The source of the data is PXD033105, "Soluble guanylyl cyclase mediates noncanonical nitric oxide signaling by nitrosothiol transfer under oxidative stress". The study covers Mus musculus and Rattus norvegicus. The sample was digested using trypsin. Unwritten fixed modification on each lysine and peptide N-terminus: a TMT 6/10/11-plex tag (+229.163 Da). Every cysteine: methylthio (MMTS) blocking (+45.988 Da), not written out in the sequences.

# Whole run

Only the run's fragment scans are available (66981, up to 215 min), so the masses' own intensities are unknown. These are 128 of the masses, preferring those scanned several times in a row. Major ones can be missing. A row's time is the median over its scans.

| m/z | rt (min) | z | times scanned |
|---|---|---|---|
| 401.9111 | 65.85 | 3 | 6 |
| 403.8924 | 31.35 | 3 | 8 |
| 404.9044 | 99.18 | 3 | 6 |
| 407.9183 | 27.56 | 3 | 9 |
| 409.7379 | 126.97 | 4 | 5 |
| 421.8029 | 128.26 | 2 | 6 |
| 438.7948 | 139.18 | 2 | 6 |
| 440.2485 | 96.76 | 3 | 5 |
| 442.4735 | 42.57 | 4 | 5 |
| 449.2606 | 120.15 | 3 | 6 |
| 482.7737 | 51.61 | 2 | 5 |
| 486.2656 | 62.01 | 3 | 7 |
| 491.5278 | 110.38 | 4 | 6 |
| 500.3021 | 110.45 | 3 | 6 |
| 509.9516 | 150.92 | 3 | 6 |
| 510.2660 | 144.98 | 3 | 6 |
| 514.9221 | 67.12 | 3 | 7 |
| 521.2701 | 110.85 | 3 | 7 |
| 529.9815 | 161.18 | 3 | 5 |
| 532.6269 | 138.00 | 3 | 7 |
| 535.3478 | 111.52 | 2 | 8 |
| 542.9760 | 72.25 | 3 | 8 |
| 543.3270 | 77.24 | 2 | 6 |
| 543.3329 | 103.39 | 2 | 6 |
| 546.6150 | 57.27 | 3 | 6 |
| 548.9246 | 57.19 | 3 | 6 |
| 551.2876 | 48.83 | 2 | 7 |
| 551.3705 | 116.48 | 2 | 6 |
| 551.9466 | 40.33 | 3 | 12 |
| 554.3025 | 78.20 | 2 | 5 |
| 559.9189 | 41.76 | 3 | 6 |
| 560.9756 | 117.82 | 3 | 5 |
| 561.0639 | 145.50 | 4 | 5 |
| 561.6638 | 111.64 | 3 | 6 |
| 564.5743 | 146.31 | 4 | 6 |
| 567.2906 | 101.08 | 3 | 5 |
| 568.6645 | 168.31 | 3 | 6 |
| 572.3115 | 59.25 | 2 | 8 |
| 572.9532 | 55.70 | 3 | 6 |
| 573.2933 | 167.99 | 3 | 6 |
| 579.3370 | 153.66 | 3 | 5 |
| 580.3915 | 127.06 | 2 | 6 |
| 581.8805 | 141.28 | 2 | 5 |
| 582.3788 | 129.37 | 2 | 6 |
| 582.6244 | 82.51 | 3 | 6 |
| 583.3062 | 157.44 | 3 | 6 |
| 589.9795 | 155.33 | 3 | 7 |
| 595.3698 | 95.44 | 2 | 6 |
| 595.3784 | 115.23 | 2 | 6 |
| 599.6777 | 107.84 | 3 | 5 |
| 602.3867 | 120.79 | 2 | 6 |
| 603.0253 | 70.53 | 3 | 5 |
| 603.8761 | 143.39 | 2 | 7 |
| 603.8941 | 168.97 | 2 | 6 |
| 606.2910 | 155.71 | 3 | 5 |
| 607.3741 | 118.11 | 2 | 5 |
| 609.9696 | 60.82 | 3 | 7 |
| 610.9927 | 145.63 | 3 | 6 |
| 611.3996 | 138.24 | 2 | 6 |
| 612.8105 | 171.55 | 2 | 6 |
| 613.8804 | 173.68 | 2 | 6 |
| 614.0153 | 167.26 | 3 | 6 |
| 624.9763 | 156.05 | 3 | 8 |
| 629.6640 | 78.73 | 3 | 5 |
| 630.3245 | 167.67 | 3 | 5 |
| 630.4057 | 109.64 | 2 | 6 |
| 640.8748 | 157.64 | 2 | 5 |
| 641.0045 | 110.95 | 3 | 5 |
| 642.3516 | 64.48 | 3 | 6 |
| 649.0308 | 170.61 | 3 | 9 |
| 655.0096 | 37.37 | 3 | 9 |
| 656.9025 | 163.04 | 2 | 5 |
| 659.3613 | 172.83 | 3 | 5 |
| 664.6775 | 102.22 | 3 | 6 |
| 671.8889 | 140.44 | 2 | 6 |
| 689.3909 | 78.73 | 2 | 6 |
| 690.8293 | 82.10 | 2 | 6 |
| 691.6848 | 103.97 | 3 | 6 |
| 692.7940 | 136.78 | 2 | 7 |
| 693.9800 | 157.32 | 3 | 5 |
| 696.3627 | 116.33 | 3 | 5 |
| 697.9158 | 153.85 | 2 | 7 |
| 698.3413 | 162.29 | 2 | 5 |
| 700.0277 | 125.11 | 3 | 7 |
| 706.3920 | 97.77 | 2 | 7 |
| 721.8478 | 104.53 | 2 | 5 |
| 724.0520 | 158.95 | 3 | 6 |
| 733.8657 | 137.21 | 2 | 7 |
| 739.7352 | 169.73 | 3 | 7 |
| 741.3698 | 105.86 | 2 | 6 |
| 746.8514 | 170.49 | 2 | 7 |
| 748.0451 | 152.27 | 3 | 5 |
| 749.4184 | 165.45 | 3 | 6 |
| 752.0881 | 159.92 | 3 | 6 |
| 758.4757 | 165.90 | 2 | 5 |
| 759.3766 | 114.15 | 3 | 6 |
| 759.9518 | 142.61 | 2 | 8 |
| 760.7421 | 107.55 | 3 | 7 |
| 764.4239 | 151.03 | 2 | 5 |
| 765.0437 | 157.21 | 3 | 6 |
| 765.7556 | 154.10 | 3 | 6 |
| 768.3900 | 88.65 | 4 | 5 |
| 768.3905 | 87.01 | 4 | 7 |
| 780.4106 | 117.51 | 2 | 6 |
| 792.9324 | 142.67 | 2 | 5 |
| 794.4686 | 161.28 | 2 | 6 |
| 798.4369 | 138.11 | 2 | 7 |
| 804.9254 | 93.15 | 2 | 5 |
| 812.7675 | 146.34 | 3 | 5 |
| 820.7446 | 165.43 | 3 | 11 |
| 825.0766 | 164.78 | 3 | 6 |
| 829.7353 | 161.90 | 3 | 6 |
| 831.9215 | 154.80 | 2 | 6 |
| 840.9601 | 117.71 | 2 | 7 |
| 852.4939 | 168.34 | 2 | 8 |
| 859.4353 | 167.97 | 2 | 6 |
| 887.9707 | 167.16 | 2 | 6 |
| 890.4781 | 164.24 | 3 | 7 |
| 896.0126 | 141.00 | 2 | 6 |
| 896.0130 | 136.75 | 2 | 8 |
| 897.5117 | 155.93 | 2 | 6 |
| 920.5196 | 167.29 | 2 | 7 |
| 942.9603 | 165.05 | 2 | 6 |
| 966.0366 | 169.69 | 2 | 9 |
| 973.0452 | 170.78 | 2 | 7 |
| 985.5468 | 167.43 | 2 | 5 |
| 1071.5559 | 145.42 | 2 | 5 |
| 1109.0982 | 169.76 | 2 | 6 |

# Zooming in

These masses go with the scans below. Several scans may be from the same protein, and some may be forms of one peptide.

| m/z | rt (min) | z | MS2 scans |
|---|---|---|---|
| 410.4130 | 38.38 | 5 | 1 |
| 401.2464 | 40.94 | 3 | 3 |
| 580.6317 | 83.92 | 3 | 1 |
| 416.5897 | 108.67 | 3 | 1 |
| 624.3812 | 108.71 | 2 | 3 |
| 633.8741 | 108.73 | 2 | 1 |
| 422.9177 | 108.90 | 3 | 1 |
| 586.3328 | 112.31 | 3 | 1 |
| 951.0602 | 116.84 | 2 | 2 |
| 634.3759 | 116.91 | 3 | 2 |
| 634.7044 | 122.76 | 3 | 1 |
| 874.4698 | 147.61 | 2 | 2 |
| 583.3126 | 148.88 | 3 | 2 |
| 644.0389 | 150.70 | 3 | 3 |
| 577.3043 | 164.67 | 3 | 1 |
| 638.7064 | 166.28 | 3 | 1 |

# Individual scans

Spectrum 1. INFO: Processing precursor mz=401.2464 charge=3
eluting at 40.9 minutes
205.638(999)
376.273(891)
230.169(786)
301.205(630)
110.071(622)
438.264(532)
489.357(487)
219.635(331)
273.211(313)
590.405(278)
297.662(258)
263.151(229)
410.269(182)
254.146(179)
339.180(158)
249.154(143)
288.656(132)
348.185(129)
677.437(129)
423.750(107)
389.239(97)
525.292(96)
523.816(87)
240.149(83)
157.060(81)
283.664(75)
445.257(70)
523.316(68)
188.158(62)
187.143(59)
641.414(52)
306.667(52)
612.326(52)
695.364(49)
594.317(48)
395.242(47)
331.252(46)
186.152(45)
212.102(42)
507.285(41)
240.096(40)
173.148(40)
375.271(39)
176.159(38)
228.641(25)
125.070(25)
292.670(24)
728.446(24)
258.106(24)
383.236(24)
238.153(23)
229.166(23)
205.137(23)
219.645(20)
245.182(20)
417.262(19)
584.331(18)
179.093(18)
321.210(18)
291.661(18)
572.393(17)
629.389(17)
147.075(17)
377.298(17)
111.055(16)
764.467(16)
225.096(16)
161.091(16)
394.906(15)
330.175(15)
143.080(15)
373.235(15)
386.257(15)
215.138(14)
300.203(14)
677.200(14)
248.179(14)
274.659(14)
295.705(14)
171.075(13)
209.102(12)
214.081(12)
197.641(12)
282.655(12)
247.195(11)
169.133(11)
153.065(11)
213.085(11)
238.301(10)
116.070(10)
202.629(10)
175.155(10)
Fragment matches:
- 376.273: y1
- 230.169: intact tag
- 301.205: b1
- 110.071: Imm-H
- 438.264: b2
- 489.357: y2
- 219.635: b2^2
- 273.211: a1
- 590.405: y3
- 297.662: b4-H2O^2
- 263.151: b3^2
- 410.269: a2
- 254.146: b3-H2O^2
- 348.185: b5-H2O^2
- 677.437: y4
- 525.292: b3
- 187.143: int(TL-CO)
- 306.667: b4^2
- 612.326: b4
- 695.364: b5-H2O
- 594.317: b4-H2O
- 395.242: parent-H2O^3
- 507.285: b3-H2O
- 245.182: y2^2
- 584.331: a4
- 572.393: y3-H2O
- 764.467: y5
- 225.096: int(HS)
- 215.138: int(TL)
- 295.705: y3^2
Likeliest peptide: AHSSTLK
Certainty: high, 99%

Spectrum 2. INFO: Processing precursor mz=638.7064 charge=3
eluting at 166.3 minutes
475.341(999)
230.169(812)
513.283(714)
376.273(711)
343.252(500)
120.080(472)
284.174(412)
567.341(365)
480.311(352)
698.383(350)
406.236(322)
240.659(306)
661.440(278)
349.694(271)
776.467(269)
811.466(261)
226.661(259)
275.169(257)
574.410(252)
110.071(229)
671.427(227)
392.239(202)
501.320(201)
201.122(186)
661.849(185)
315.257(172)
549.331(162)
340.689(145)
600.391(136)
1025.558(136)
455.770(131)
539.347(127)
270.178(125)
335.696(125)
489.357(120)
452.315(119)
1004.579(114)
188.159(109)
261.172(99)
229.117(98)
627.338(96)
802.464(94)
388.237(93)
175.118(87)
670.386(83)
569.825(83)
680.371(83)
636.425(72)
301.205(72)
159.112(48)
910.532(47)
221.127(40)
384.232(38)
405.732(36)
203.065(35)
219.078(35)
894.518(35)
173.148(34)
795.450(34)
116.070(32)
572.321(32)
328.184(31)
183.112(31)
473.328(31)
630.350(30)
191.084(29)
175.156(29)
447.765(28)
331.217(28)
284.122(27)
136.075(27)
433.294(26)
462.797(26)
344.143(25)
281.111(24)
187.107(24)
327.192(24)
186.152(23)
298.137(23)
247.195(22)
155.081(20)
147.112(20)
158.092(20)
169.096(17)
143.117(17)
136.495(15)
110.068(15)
Fragment matches:
- 475.341: y2
- 230.169: intact tag
- 513.283: b7^2
- 376.273: y1
- 343.252: b1
- 284.174: b3^2
- 567.341: b3
- 480.311: b2
- 698.383: b4
- 406.236: b5^2
- 240.659: b2^2
- 661.440: y4
- 349.694: b4^2
- 776.467: y5
- 811.466: b5
- 275.169: b3-H2O^2
- 574.410: y3
- 110.071: Imm-H
- 201.122: int(DL-CO)
- 661.849: b10-H2O^2
- 315.257: a1
- 549.331: b3-H2O
- 340.689: b4-H2O^2
- 1025.558: b7
- 455.770: b6^2
- 539.347: a3
- 452.315: a2
- 1004.579: y7
- 229.117: int(DL)
- 627.338: b9^2
- 670.386: a4
- 569.825: b8^2
- 680.371: b4-H2O
- 159.112: int(SV-CO)
- 910.532: b6
- 203.065: int(DS)
- 219.078: int(SM)
- 328.184: int(IVD)
- 191.084: int(SM-CO)
- 344.143: int(DLD)
- 187.107: int(SV)
- 169.096: int(SV-H2O)
Likeliest peptide: LHSMIVDLDSVVK
Certainty: high, 99%

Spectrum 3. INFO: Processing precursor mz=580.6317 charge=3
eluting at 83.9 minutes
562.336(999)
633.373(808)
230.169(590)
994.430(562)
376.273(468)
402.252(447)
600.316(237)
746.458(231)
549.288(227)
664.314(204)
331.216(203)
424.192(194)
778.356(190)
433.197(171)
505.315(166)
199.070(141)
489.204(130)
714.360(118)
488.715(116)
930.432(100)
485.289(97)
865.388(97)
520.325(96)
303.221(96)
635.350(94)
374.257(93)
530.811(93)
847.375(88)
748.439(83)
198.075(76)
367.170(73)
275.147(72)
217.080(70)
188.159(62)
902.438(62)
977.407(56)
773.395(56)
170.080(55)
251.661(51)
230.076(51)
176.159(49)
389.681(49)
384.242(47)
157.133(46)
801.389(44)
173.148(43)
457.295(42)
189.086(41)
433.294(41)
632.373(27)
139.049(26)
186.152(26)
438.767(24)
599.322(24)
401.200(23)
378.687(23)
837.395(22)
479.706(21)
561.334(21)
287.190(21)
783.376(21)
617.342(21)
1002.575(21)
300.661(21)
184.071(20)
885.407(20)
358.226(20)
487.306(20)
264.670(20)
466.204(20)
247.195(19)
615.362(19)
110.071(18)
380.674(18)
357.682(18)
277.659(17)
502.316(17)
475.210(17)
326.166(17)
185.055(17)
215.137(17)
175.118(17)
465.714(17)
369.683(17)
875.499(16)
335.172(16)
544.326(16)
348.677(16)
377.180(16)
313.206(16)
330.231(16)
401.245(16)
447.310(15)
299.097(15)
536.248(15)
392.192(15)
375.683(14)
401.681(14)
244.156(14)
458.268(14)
Fragment matches:
- 562.336: y3
- 633.373: y4
- 230.169: intact tag
- 994.430: b7
- 376.273: y1
- 402.252: b2
- 600.316: b4-CH4SO
- 746.458: y5
- 549.288: b3
- 664.314: b4
- 331.216: b1
- 778.356: b5
- 505.315: y2
- 199.070: int(SE-H2O)
- 714.360: b5-CH4SO
- 930.432: b7-CH4SO
- 485.289: b3-CH4SO
- 865.388: b6
- 303.221: a1
- 374.257: a2
- 847.375: b6-H2O
- 217.080: int(SE)
- 977.407: b7-NH3
- 230.076: int(DN)
- 384.242: b2-H2O
- 801.389: b6-CH4SO
- 189.086: int(SE-CO)
- 401.200: int(SEIA)
- 837.395: a6
- 487.306: y2-H2O
- 615.362: y4-H2O
- 875.499: y6
- 544.326: y3-H2O
- 244.156: y2-H2O^2
Likeliest peptide: TAM[Oxidation]DNSEIAGEK
Certainty: high, 99%

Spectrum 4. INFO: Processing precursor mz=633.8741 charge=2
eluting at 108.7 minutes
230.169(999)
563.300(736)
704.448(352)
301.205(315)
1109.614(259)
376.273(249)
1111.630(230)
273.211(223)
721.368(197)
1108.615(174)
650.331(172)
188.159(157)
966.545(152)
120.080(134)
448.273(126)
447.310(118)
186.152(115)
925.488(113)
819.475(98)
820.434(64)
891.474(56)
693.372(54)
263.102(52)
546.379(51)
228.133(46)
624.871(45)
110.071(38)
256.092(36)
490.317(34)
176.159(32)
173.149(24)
Fragment matches:
- 230.169: intact tag
- 563.300: b3
- 704.448: y5
- 301.205: b1
- 376.273: y1
- 273.211: a1
- 721.368: b5
- 650.331: b4
- 966.545: y7
- 120.080: Imm-F
- 448.273: b2
- 447.310: y2
- 819.475: y6
- 820.434: b6
- 891.474: b7
- 693.372: a5
- 263.102: int(FD)
- 546.379: y3
- 624.871: parent-H2O^2
Likeliest peptide: AFDSAVAK
Certainty: high, 99%

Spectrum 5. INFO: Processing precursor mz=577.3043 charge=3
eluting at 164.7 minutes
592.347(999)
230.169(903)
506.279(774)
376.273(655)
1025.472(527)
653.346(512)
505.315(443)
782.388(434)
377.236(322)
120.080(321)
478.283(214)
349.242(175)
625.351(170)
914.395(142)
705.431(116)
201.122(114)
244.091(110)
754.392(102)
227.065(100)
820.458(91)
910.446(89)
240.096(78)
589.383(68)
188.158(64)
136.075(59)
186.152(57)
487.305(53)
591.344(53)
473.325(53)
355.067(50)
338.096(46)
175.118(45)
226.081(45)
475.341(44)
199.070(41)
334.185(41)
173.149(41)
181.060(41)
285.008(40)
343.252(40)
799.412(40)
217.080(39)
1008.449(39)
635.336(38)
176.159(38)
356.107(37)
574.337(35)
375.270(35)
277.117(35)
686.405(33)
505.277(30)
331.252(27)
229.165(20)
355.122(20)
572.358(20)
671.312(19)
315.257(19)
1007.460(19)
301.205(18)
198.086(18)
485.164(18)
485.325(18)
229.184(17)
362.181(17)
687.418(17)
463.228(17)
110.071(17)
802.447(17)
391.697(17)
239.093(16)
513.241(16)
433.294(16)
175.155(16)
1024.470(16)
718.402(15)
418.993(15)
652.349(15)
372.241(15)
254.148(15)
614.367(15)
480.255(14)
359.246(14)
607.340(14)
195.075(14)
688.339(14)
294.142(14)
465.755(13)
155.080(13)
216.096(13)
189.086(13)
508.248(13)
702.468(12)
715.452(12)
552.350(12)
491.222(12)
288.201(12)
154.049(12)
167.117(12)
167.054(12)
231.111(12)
Fragment matches:
- 592.347: y3
- 230.169: intact tag
- 506.279: b2
- 376.273: y1
- 1025.472: b6
- 653.346: b3
- 505.315: y2
- 782.388: b4
- 377.236: b1
- 120.080: Imm-F
- 478.283: a2
- 349.242: a1
- 625.351: a3
- 705.431: y4
- 201.122: int(LS)
- 244.091: int(QD)
- 754.392: a4
- 820.458: y5
- 910.446: b5
- 487.305: y2-H2O
- 199.070: int(SE-H2O)
- 217.080: int(SE)
- 1008.449: b6-NH3
- 635.336: b3-H2O
- 574.337: y3-H2O
- 277.117: int(EF)
- 1007.460: b6-H2O
- 687.418: y4-H2O
- 802.447: y5-H2O
- 359.246: y1-NH3
- 465.755: y6-H2O^2
- 216.096: int(QD-CO)
- 189.086: int(SE-CO)
Likeliest peptide: FEFEQDLSEK
Certainty: high, 99%

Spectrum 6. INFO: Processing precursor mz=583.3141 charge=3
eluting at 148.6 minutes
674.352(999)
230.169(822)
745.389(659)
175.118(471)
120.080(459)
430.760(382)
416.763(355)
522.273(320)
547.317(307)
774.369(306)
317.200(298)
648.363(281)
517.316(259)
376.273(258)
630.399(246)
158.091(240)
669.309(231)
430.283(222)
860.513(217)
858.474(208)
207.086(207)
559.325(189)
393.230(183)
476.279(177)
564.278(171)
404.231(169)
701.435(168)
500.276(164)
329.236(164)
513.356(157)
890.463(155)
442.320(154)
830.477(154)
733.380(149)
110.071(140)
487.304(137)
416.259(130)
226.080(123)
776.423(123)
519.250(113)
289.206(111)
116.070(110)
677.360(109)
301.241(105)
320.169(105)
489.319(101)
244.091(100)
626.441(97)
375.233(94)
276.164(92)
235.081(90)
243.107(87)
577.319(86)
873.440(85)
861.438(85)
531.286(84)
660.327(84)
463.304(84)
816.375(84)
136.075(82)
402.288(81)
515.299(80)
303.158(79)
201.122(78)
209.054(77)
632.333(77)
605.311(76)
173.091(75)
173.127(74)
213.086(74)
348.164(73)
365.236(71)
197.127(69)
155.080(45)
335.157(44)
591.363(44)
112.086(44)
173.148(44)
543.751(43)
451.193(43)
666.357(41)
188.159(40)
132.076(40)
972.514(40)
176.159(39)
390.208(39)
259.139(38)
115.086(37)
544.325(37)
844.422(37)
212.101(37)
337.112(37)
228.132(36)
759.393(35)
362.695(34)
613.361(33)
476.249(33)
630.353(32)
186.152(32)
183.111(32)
Fragment matches:
- 674.352: b4
- 230.169: intact tag
- 745.389: b5
- 175.118: y1
- 547.317: y5
- 317.200: b1
- 648.363: y6
- 158.091: y1-NH3
- 430.283: b2
- 858.474: b6
- 559.325: b3
- 476.279: y4
- 890.463: y8
- 830.477: a6
- 776.423: y7
- 289.206: a1
- 375.233: y3
- 276.164: y2
- 873.440: y8-NH3
- 402.288: a2
- 112.086: Imm-R-NH3
- 972.514: b7
- 259.139: y2-NH3
- 759.393: y7-NH3
- 630.353: y6-H2O
Likeliest peptide: SLEDALNQTATVTR
Certainty: high, 99%

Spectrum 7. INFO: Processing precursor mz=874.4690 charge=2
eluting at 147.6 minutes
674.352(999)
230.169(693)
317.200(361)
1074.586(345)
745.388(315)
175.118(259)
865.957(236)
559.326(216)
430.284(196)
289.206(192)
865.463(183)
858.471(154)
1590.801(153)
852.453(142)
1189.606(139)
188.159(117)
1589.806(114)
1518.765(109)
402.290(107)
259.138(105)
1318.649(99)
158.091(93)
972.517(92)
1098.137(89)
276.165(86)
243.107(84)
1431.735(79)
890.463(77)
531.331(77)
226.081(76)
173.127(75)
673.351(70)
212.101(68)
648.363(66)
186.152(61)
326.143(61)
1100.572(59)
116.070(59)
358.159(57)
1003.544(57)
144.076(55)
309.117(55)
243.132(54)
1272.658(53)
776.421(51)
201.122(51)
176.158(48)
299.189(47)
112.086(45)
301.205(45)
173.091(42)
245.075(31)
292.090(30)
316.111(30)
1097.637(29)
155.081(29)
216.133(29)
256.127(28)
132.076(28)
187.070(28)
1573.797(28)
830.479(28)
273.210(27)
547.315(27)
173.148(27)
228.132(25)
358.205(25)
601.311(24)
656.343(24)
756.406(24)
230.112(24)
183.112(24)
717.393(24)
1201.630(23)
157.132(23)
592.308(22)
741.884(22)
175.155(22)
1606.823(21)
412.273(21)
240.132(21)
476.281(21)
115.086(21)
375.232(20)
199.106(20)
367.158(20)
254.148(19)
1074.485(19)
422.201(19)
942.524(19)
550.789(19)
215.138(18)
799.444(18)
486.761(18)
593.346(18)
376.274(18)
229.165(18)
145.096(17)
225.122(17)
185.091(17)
Same neutral mass as scan 6, at another charge. Shared peaks include that scan's y1, y2, y3, y4, y5, y6, y7 and y8.
Fragment matches:
- 674.352: b4
- 230.169: intact tag
- 317.200: b1
- 1074.586: y10
- 745.388: b5
- 175.118: y1
- 865.957: parent-NH3^2
- 559.326: b3
- 430.284: b2
- 289.206: a1
- 865.463: parent-H2O^2
- 858.471: b6
- 1189.606: y11
- 402.290: a2
- 259.138: y2-NH3
- 1318.649: y12
- 158.091: y1-NH3
- 972.517: b7
- 276.165: y2
- 243.107: int(NQ)
- 1431.735: y13
- 890.463: y8
- 531.331: a3
- 173.127: int(TV-CO)
- 212.101: int(QT-H2O)
- 648.363: y6
- 1100.572: b8
- 358.159: int(LED)
- 1003.544: y9
- 243.132: int(LE)
- 1272.658: b10
- 776.421: y7
- 201.122: int(TV)
- 112.086: Imm-R-NH3
- 173.091: int(TA)
- 245.075: int(ED)
- 316.111: int(EDA)
- 155.081: int(TA-H2O)
- 187.070: int(DA)
- 830.479: a6
- 547.315: y5
- 228.132: int(LN)
- 358.205: y3-NH3
- 656.343: b4-H2O
- 230.112: int(QT)
- 183.112: int(TV-H2O)
- 717.393: a5
- 1201.630: b9
- 412.273: b2-H2O
- 476.281: y4
- 375.232: y3
- 215.138: int(LE-CO)
- 145.096: int(TA-CO)
- 225.122: int(LE-H2O)
Likeliest peptide: SLEDALNQTATVTR
Certainty: high, 99%

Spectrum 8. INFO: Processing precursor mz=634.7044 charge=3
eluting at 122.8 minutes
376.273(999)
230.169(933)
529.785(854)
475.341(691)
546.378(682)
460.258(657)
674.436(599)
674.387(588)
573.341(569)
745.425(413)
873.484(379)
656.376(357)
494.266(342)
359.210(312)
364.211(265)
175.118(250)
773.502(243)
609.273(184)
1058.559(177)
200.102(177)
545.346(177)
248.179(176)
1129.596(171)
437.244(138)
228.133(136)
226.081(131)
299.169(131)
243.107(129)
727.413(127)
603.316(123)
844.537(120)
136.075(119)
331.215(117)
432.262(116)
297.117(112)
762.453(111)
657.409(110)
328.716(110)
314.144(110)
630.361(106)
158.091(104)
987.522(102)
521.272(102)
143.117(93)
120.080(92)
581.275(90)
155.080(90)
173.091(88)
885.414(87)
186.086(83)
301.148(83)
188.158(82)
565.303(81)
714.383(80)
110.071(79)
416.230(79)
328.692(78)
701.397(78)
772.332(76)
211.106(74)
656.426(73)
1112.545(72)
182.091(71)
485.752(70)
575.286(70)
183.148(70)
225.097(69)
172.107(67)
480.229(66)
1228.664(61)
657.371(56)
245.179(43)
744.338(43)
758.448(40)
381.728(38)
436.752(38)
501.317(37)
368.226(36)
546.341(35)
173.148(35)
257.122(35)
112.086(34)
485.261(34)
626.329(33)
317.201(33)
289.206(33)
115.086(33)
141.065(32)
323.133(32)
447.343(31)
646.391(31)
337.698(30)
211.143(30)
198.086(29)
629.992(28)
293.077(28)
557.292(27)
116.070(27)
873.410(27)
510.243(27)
Fragment matches:
- 376.273: y1
- 230.169: intact tag
- 475.341: y2
- 546.378: y3
- 460.258: b2
- 674.436: y4
- 674.387: b4
- 573.341: b3
- 745.425: b5
- 873.484: b6
- 656.376: b4-H2O
- 359.210: b1
- 773.502: y5
- 1058.559: b8
- 200.102: int(AQ)
- 545.346: a3
- 1129.596: b9
- 228.133: int(VQ)
- 299.169: int(AVQ)
- 243.107: int(QN)
- 727.413: b5-H2O
- 844.537: y6
- 331.215: a1
- 432.262: a2
- 657.409: y4-NH3
- 314.144: int(AQN)
- 158.091: int(NA-CO)
- 987.522: b7
- 155.080: int(TA-H2O)
- 173.091: int(TA)
- 186.086: int(NA)
- 301.148: int(TAQ)
- 656.426: y4-H2O
- 172.107: int(AQ-CO)
- 1228.664: b10
- 257.122: int(NAA)
- 646.391: a4
Likeliest peptide: Q[Deamidated]TITAQNAAVQAVK
Certainty: high, 99%

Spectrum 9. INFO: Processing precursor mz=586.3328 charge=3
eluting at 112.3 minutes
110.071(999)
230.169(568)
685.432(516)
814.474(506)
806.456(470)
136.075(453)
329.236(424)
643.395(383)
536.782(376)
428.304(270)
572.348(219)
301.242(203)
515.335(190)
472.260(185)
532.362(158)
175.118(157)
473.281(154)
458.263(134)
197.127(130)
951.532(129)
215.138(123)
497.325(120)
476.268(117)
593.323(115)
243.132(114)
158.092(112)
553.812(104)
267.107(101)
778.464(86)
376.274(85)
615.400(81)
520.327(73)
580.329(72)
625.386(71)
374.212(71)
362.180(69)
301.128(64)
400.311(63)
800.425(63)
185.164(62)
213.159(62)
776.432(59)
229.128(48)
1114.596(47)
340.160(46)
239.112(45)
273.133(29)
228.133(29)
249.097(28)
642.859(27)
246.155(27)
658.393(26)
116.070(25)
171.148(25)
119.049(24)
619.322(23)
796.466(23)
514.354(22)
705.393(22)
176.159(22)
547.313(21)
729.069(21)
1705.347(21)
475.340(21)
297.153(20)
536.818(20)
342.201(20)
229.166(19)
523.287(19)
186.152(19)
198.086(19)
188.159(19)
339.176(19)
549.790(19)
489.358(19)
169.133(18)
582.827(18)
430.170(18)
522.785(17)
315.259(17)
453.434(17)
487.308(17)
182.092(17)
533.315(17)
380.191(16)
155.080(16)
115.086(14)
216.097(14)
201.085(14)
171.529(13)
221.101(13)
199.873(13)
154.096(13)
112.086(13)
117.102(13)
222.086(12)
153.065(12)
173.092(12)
Fragment matches:
- 110.071: Imm-H
- 230.169: intact tag
- 685.432: y6
- 814.474: y7
- 806.456: b5
- 136.075: Imm-Y
- 329.236: b1
- 643.395: b4
- 536.782: b7^2
- 428.304: b2
- 572.348: y5
- 301.242: a1
- 515.335: b3
- 472.260: b6^2
- 175.118: y1
- 473.281: y4
- 951.532: y8
- 215.138: int(EL-CO)
- 497.325: b3-H2O
- 476.268: y8^2
- 593.323: b8^2
- 243.132: int(EL)
- 158.092: y1-NH3
- 267.107: int(HE)
- 778.464: a5
- 615.400: a4
- 580.329: parent-H2O^3
- 625.386: b4-H2O
- 374.212: y3
- 362.180: int(HEL-H2O)
- 301.128: int(YH)
- 400.311: a2
- 185.164: int(LV-CO)
- 213.159: int(LV)
- 229.128: y2-NH3
- 1114.596: y9
- 239.112: int(HE-CO)
- 273.133: int(YH-CO)
- 228.133: int(VQ)
- 249.097: int(HE-H2O)
- 642.859: b9^2
- 246.155: y2
- 796.466: y7-H2O
- 342.201: int(ELV)
- 198.086: int(SQ-H2O)
- 430.170: int(YHE)
- 380.191: int(HEL)
- 216.097: int(SQ)
- 112.086: Imm-R-NH3
Likeliest peptide: VVSQYHELVVQAR
Certainty: high, 99%

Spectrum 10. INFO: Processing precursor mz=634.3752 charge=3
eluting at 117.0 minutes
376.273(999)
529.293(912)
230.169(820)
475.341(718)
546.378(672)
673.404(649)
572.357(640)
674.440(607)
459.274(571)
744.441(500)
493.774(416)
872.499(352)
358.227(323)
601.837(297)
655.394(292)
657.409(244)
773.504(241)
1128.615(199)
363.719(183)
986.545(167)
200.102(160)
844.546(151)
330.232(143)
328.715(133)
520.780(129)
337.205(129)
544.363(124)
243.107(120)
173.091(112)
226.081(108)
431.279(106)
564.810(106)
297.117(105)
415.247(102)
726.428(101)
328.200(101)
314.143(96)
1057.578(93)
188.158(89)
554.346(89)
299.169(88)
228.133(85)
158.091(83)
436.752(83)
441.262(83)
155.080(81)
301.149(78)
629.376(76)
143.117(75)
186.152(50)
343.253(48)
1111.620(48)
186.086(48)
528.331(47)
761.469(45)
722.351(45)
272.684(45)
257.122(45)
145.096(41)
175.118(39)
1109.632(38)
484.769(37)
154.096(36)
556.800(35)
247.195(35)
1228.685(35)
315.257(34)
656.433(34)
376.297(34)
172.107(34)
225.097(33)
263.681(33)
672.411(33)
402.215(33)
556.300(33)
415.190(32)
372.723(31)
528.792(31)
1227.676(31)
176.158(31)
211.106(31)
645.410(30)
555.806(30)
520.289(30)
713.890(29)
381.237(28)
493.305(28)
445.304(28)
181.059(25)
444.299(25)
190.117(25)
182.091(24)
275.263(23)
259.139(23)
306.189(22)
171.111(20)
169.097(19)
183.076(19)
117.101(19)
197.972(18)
Against scan 8, this peptide measures about 0.99 Da lighter. Shared peaks include that scan's y1, y2, y3, y4, y5 and y6. Moved by the same mass: scan 8's b1 to 358.227, b2 to 459.274, b3 to 572.357, b4 to 673.404, b5 to 744.441.
Fragment matches:
- 376.273: y1
- 230.169: intact tag
- 475.341: y2
- 546.378: y3
- 673.404: b4
- 572.357: b3
- 674.440: y4
- 459.274: b2
- 744.441: b5
- 872.499: b6
- 358.227: b1
- 655.394: b4-H2O
- 657.409: y4-NH3
- 773.504: y5
- 1128.615: b9
- 986.545: b7
- 200.102: int(AQ)
- 844.546: y6
- 330.232: a1
- 544.363: a3
- 243.107: int(QN)
- 173.091: int(TA)
- 431.279: a2
- 726.428: b5-H2O
- 314.143: int(AQN)
- 1057.578: b8
- 554.346: b3-H2O
- 299.169: int(AVQ)
- 228.133: int(VQ)
- 158.091: int(NA-CO)
- 441.262: b2-H2O
- 155.080: int(TA-H2O)
- 301.149: int(TAQ)
- 143.117: int(AV-CO)
- 186.086: int(NA)
- 257.122: int(NAA)
- 145.096: int(TA-CO)
- 1228.685: b10+i
- 172.107: int(AQ-CO)
- 415.190: int(TAQN)
- 1227.676: b10
- 645.410: a4
- 171.111: int(AV)
Likeliest peptide: QTITAQNAAVQAVK
Certainty: high, 99%

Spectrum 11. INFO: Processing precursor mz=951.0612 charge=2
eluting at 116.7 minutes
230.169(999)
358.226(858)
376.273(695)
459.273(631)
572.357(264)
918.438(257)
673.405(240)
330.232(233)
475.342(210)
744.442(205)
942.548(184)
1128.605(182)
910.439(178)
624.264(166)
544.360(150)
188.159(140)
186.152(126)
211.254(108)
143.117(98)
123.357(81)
Same neutral mass as scan 10, in a different charge state and at about the same time. Recurring here: scan 10's b1, b2, b3, b4, b5, b9, y1 and y2.
Fragment matches:
- 230.169: intact tag
- 358.226: b1
- 376.273: y1
- 459.273: b2
- 572.357: b3
- 673.405: b4
- 330.232: a1
- 475.342: y2
- 744.442: b5
- 942.548: parent-NH3^2
- 1128.605: b9
- 544.360: a3
Likeliest peptide: QTITAQNAAVQAVK
Certainty: high, 99%

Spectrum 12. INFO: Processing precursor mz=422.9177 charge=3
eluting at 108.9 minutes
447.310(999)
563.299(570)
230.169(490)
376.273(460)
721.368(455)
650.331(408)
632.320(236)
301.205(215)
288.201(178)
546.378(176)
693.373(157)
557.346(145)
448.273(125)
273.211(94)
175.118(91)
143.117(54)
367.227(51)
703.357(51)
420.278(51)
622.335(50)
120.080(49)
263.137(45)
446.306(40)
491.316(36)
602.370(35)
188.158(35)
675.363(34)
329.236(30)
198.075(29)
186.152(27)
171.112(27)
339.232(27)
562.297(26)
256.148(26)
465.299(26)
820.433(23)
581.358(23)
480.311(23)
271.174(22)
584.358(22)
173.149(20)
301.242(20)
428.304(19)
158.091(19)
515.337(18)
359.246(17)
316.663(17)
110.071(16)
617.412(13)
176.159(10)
Same neutral mass as scan 4, at another charge and at about the same time. Recurring here: that scan's b2, b3, b4, b5, b6, y1, y2 and y3.
Fragment matches:
- 447.310: y2
- 563.299: b3
- 230.169: intact tag
- 376.273: y1
- 721.368: b5
- 650.331: b4
- 632.320: b4-H2O
- 301.205: b1
- 546.378: y3
- 693.373: a5
- 448.273: b2
- 273.211: a1
- 143.117: int(AV-CO)
- 703.357: b5-H2O
- 420.278: a2
- 622.335: a4
- 120.080: Imm-F
- 171.112: int(AV)
- 820.433: b6
- 359.246: y1-NH3
- 617.412: y4
Likeliest peptide: AFDSAVAK
Certainty: high, 99%

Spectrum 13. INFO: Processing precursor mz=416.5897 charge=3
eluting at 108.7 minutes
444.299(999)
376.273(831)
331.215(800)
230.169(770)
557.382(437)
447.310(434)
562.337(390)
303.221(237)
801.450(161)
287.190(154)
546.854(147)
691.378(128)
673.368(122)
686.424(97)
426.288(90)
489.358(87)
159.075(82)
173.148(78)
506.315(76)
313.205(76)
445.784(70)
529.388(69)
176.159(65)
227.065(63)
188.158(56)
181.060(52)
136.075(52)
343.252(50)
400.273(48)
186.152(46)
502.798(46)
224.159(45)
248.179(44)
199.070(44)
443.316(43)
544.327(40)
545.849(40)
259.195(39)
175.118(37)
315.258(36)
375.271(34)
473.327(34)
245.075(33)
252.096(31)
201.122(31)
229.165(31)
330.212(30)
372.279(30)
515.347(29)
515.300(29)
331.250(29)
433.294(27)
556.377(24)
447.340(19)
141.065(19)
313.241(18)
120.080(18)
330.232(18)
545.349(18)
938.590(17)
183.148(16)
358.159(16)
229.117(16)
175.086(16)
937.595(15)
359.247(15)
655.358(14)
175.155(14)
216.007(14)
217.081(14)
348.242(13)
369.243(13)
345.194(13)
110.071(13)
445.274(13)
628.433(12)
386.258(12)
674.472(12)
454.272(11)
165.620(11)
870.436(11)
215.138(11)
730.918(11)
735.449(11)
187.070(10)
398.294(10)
Fragment matches:
- 444.299: b2
- 376.273: y1
- 331.215: b1
- 230.169: intact tag
- 557.382: b3
- 447.310: y2
- 562.337: y3
- 303.221: a1
- 801.450: b5
- 691.378: y4
- 673.368: y4-H2O
- 686.424: b4
- 426.288: b2-H2O
- 159.075: int(DA-CO)
- 529.388: a3
- 227.065: int(ED-H2O)
- 224.159: y2^2
- 544.327: y3-H2O
- 245.075: int(ED)
- 358.159: int(IED)
- 359.247: y1-NH3
- 217.081: int(ED-CO)
- 187.070: int(DA)
Likeliest peptide: TIIEDAK
Certainty: high, 99%

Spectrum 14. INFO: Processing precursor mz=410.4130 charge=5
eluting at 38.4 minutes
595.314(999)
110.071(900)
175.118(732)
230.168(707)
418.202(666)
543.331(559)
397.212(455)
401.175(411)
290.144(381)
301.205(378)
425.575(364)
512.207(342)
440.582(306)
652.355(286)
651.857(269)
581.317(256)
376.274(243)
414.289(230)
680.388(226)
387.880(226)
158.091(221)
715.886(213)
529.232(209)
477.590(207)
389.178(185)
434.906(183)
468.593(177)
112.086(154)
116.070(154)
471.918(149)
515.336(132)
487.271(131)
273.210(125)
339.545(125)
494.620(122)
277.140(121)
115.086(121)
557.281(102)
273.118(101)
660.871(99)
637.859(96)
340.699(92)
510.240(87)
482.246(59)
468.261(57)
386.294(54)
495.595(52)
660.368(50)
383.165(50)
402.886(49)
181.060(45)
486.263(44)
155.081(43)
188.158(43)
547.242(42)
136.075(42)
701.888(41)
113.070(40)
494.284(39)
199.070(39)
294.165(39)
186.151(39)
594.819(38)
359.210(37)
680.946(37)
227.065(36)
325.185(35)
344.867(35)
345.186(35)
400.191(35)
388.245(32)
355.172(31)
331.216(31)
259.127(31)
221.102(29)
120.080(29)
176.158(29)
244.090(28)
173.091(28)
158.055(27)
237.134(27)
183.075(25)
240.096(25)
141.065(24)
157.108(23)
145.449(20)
Fragment matches:
- 595.314: b8^2
- 110.071: Imm-H
- 175.118: y1
- 230.168: intact tag
- 418.202: y3
- 543.331: b3
- 397.212: b8^3
- 401.175: y3-NH3
- 290.144: y2
- 301.205: b1
- 652.355: b9^2+i
- 651.857: b9^2
- 414.289: b2
- 680.388: b4
- 158.091: y1-NH3
- 715.886: b10^2
- 529.232: y4-H2O
- 477.590: b10^3
- 434.906: b9^3
- 112.086: Imm-R-NH3
- 515.336: a3
- 273.210: a1
- 273.118: y2-NH3
- 340.699: b4^2
- 510.240: int(HRSE)
- 386.294: a2
- 486.263: int(RSEI)
- 547.242: y4
- 294.165: int(HR)
- 325.185: b6^3
- 400.191: y3-H2O
- 244.090: int(QD)
- 157.108: y1-H2O
Likeliest peptide: ALEHHRSEIQAEQDR
Certainty: high, 99%

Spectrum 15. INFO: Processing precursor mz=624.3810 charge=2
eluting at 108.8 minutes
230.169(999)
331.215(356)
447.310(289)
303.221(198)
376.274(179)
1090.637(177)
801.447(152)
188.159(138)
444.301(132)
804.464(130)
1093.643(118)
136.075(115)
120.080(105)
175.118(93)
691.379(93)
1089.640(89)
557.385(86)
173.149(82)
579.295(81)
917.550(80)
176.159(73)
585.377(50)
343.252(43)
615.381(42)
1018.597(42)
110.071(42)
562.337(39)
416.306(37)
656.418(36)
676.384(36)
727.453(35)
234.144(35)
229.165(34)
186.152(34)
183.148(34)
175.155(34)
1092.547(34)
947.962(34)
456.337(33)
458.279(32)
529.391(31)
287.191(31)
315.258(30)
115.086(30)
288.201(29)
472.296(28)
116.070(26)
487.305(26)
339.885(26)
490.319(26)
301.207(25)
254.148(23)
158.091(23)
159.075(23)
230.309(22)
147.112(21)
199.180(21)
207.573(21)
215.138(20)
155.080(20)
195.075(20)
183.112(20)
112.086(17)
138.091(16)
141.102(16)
The same neutral mass as scan 13, in a different charge state and at about the same time. The peaks in common include that scan's b1, b2, b3, b5, y1, y2, y3 and y4.
Fragment matches:
- 230.169: intact tag
- 331.215: b1
- 447.310: y2
- 303.221: a1
- 376.274: y1
- 801.447: b5
- 444.301: b2
- 804.464: y5
- 691.379: y4
- 557.385: b3
- 917.550: y6
- 615.381: parent-H2O^2
- 562.337: y3
- 416.306: a2
- 529.391: a3
Likeliest peptide: TIIEDAK
Certainty: high, 99%

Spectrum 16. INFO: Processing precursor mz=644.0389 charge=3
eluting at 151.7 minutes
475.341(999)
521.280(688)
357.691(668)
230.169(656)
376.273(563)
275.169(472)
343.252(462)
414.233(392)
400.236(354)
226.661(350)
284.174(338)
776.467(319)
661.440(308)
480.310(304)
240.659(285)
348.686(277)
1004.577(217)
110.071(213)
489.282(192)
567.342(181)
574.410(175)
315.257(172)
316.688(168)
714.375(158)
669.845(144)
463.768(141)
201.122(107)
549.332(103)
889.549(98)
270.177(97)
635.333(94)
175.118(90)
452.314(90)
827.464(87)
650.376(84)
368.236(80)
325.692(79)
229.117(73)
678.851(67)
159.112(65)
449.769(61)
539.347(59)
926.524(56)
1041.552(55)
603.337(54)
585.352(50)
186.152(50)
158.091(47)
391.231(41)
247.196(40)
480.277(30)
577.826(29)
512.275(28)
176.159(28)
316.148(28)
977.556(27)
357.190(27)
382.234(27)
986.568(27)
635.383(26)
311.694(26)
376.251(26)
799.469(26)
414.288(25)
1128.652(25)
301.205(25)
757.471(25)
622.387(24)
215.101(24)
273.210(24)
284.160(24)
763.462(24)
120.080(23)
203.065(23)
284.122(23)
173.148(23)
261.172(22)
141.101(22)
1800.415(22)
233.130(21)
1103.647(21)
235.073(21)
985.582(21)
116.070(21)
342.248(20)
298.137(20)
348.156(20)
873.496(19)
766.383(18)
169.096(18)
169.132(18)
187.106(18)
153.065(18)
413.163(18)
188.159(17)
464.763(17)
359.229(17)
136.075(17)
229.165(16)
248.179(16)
Compared with scan 2, this peptide measures about 16.00 Da heavier. Recurring here: that scan's b3, b3^2, y1, y2, y3, y4, y5 and y7. Shifted by that mass, divided by the ion's charge: that scan's b4 to 714.375, b4^2 to 357.691, b5 to 827.464, b5^2 to 414.233, b6 to 926.524.
Fragment matches:
- 475.341: y2
- 521.280: b7^2
- 357.691: b4^2
- 230.169: intact tag
- 376.273: y1
- 275.169: b3-H2O^2
- 343.252: b1
- 414.233: b5^2
- 284.174: b3^2
- 776.467: y5
- 661.440: y4
- 480.310: b2
- 240.659: b2^2
- 348.686: b4-H2O^2
- 1004.577: y7
- 110.071: Imm-H
- 567.342: b3
- 574.410: y3
- 315.257: a1
- 714.375: b4
- 669.845: b10-H2O^2
- 463.768: b6^2
- 201.122: int(DL-CO)
- 549.332: b3-H2O
- 889.549: y6
- 635.333: b9^2
- 452.314: a2
- 827.464: b5
- 650.376: b4-CH4SO
- 229.117: int(DL)
- 678.851: b10^2
- 159.112: int(SV-CO)
- 539.347: a3
- 926.524: b6
- 1041.552: b7
- 577.826: b8^2
- 512.275: b7-H2O^2
- 316.148: int(LDS)
- 977.556: b7-CH4SO
- 986.568: y7-H2O
- 799.469: a5
- 215.101: int(VD)
- 763.462: b5-CH4SO
- 203.065: int(DS)
- 1103.647: y8
- 235.073: int(SM[Oxidation])
- 298.137: int(LDS-H2O)
- 348.156: int(SM[Oxidation]I)
- 169.096: int(SV-H2O)
- 187.106: int(SV)
Likeliest peptide: LHSM[Oxidation]IVDLDSVVK
Certainty: high, 99%

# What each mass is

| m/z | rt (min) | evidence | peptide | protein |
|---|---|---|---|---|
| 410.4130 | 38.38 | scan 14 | ALEHHRSEIQAEQDR | Immt |
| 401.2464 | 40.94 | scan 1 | AHSSTLK | Immt |
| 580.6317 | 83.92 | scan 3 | TAM[Oxidation]DNSEIAGEK | Immt |
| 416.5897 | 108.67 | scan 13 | TIIEDAK | Immt |
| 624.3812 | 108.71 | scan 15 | TIIEDAK | Immt |
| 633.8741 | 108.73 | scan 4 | AFDSAVAK | Immt |
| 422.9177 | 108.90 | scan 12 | AFDSAVAK | Immt |
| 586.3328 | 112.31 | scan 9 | VVSQYHELVVQAR | Immt |
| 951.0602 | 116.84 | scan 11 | QTITAQNAAVQAVK | Immt |
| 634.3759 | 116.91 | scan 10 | QTITAQNAAVQAVK | Immt |
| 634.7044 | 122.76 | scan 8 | Q[Deamidated]TITAQNAAVQAVK | Immt |
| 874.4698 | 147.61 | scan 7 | SLEDALNQTATVTR | Immt |
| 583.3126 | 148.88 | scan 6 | SLEDALNQTATVTR | Immt |
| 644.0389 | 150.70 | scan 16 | LHSM[Oxidation]IVDLDSVVK | Immt |
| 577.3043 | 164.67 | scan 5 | FEFEQDLSEK | Immt |
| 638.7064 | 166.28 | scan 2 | LHSMIVDLDSVVK | Immt |

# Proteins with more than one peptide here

- Scans 1, 2, 3, 4, 5, 6, 7, 8, 9, 10, 11, 12, 13, 14, 15 and 16: 10 peptides of MICOS complex subunit Mic60 (Immt, Q3KR86, Rattus norvegicus). These scans cover residues 175-221, 259-265, 283-295, 306-318, 396-418 and 459-468 of its 609 residues.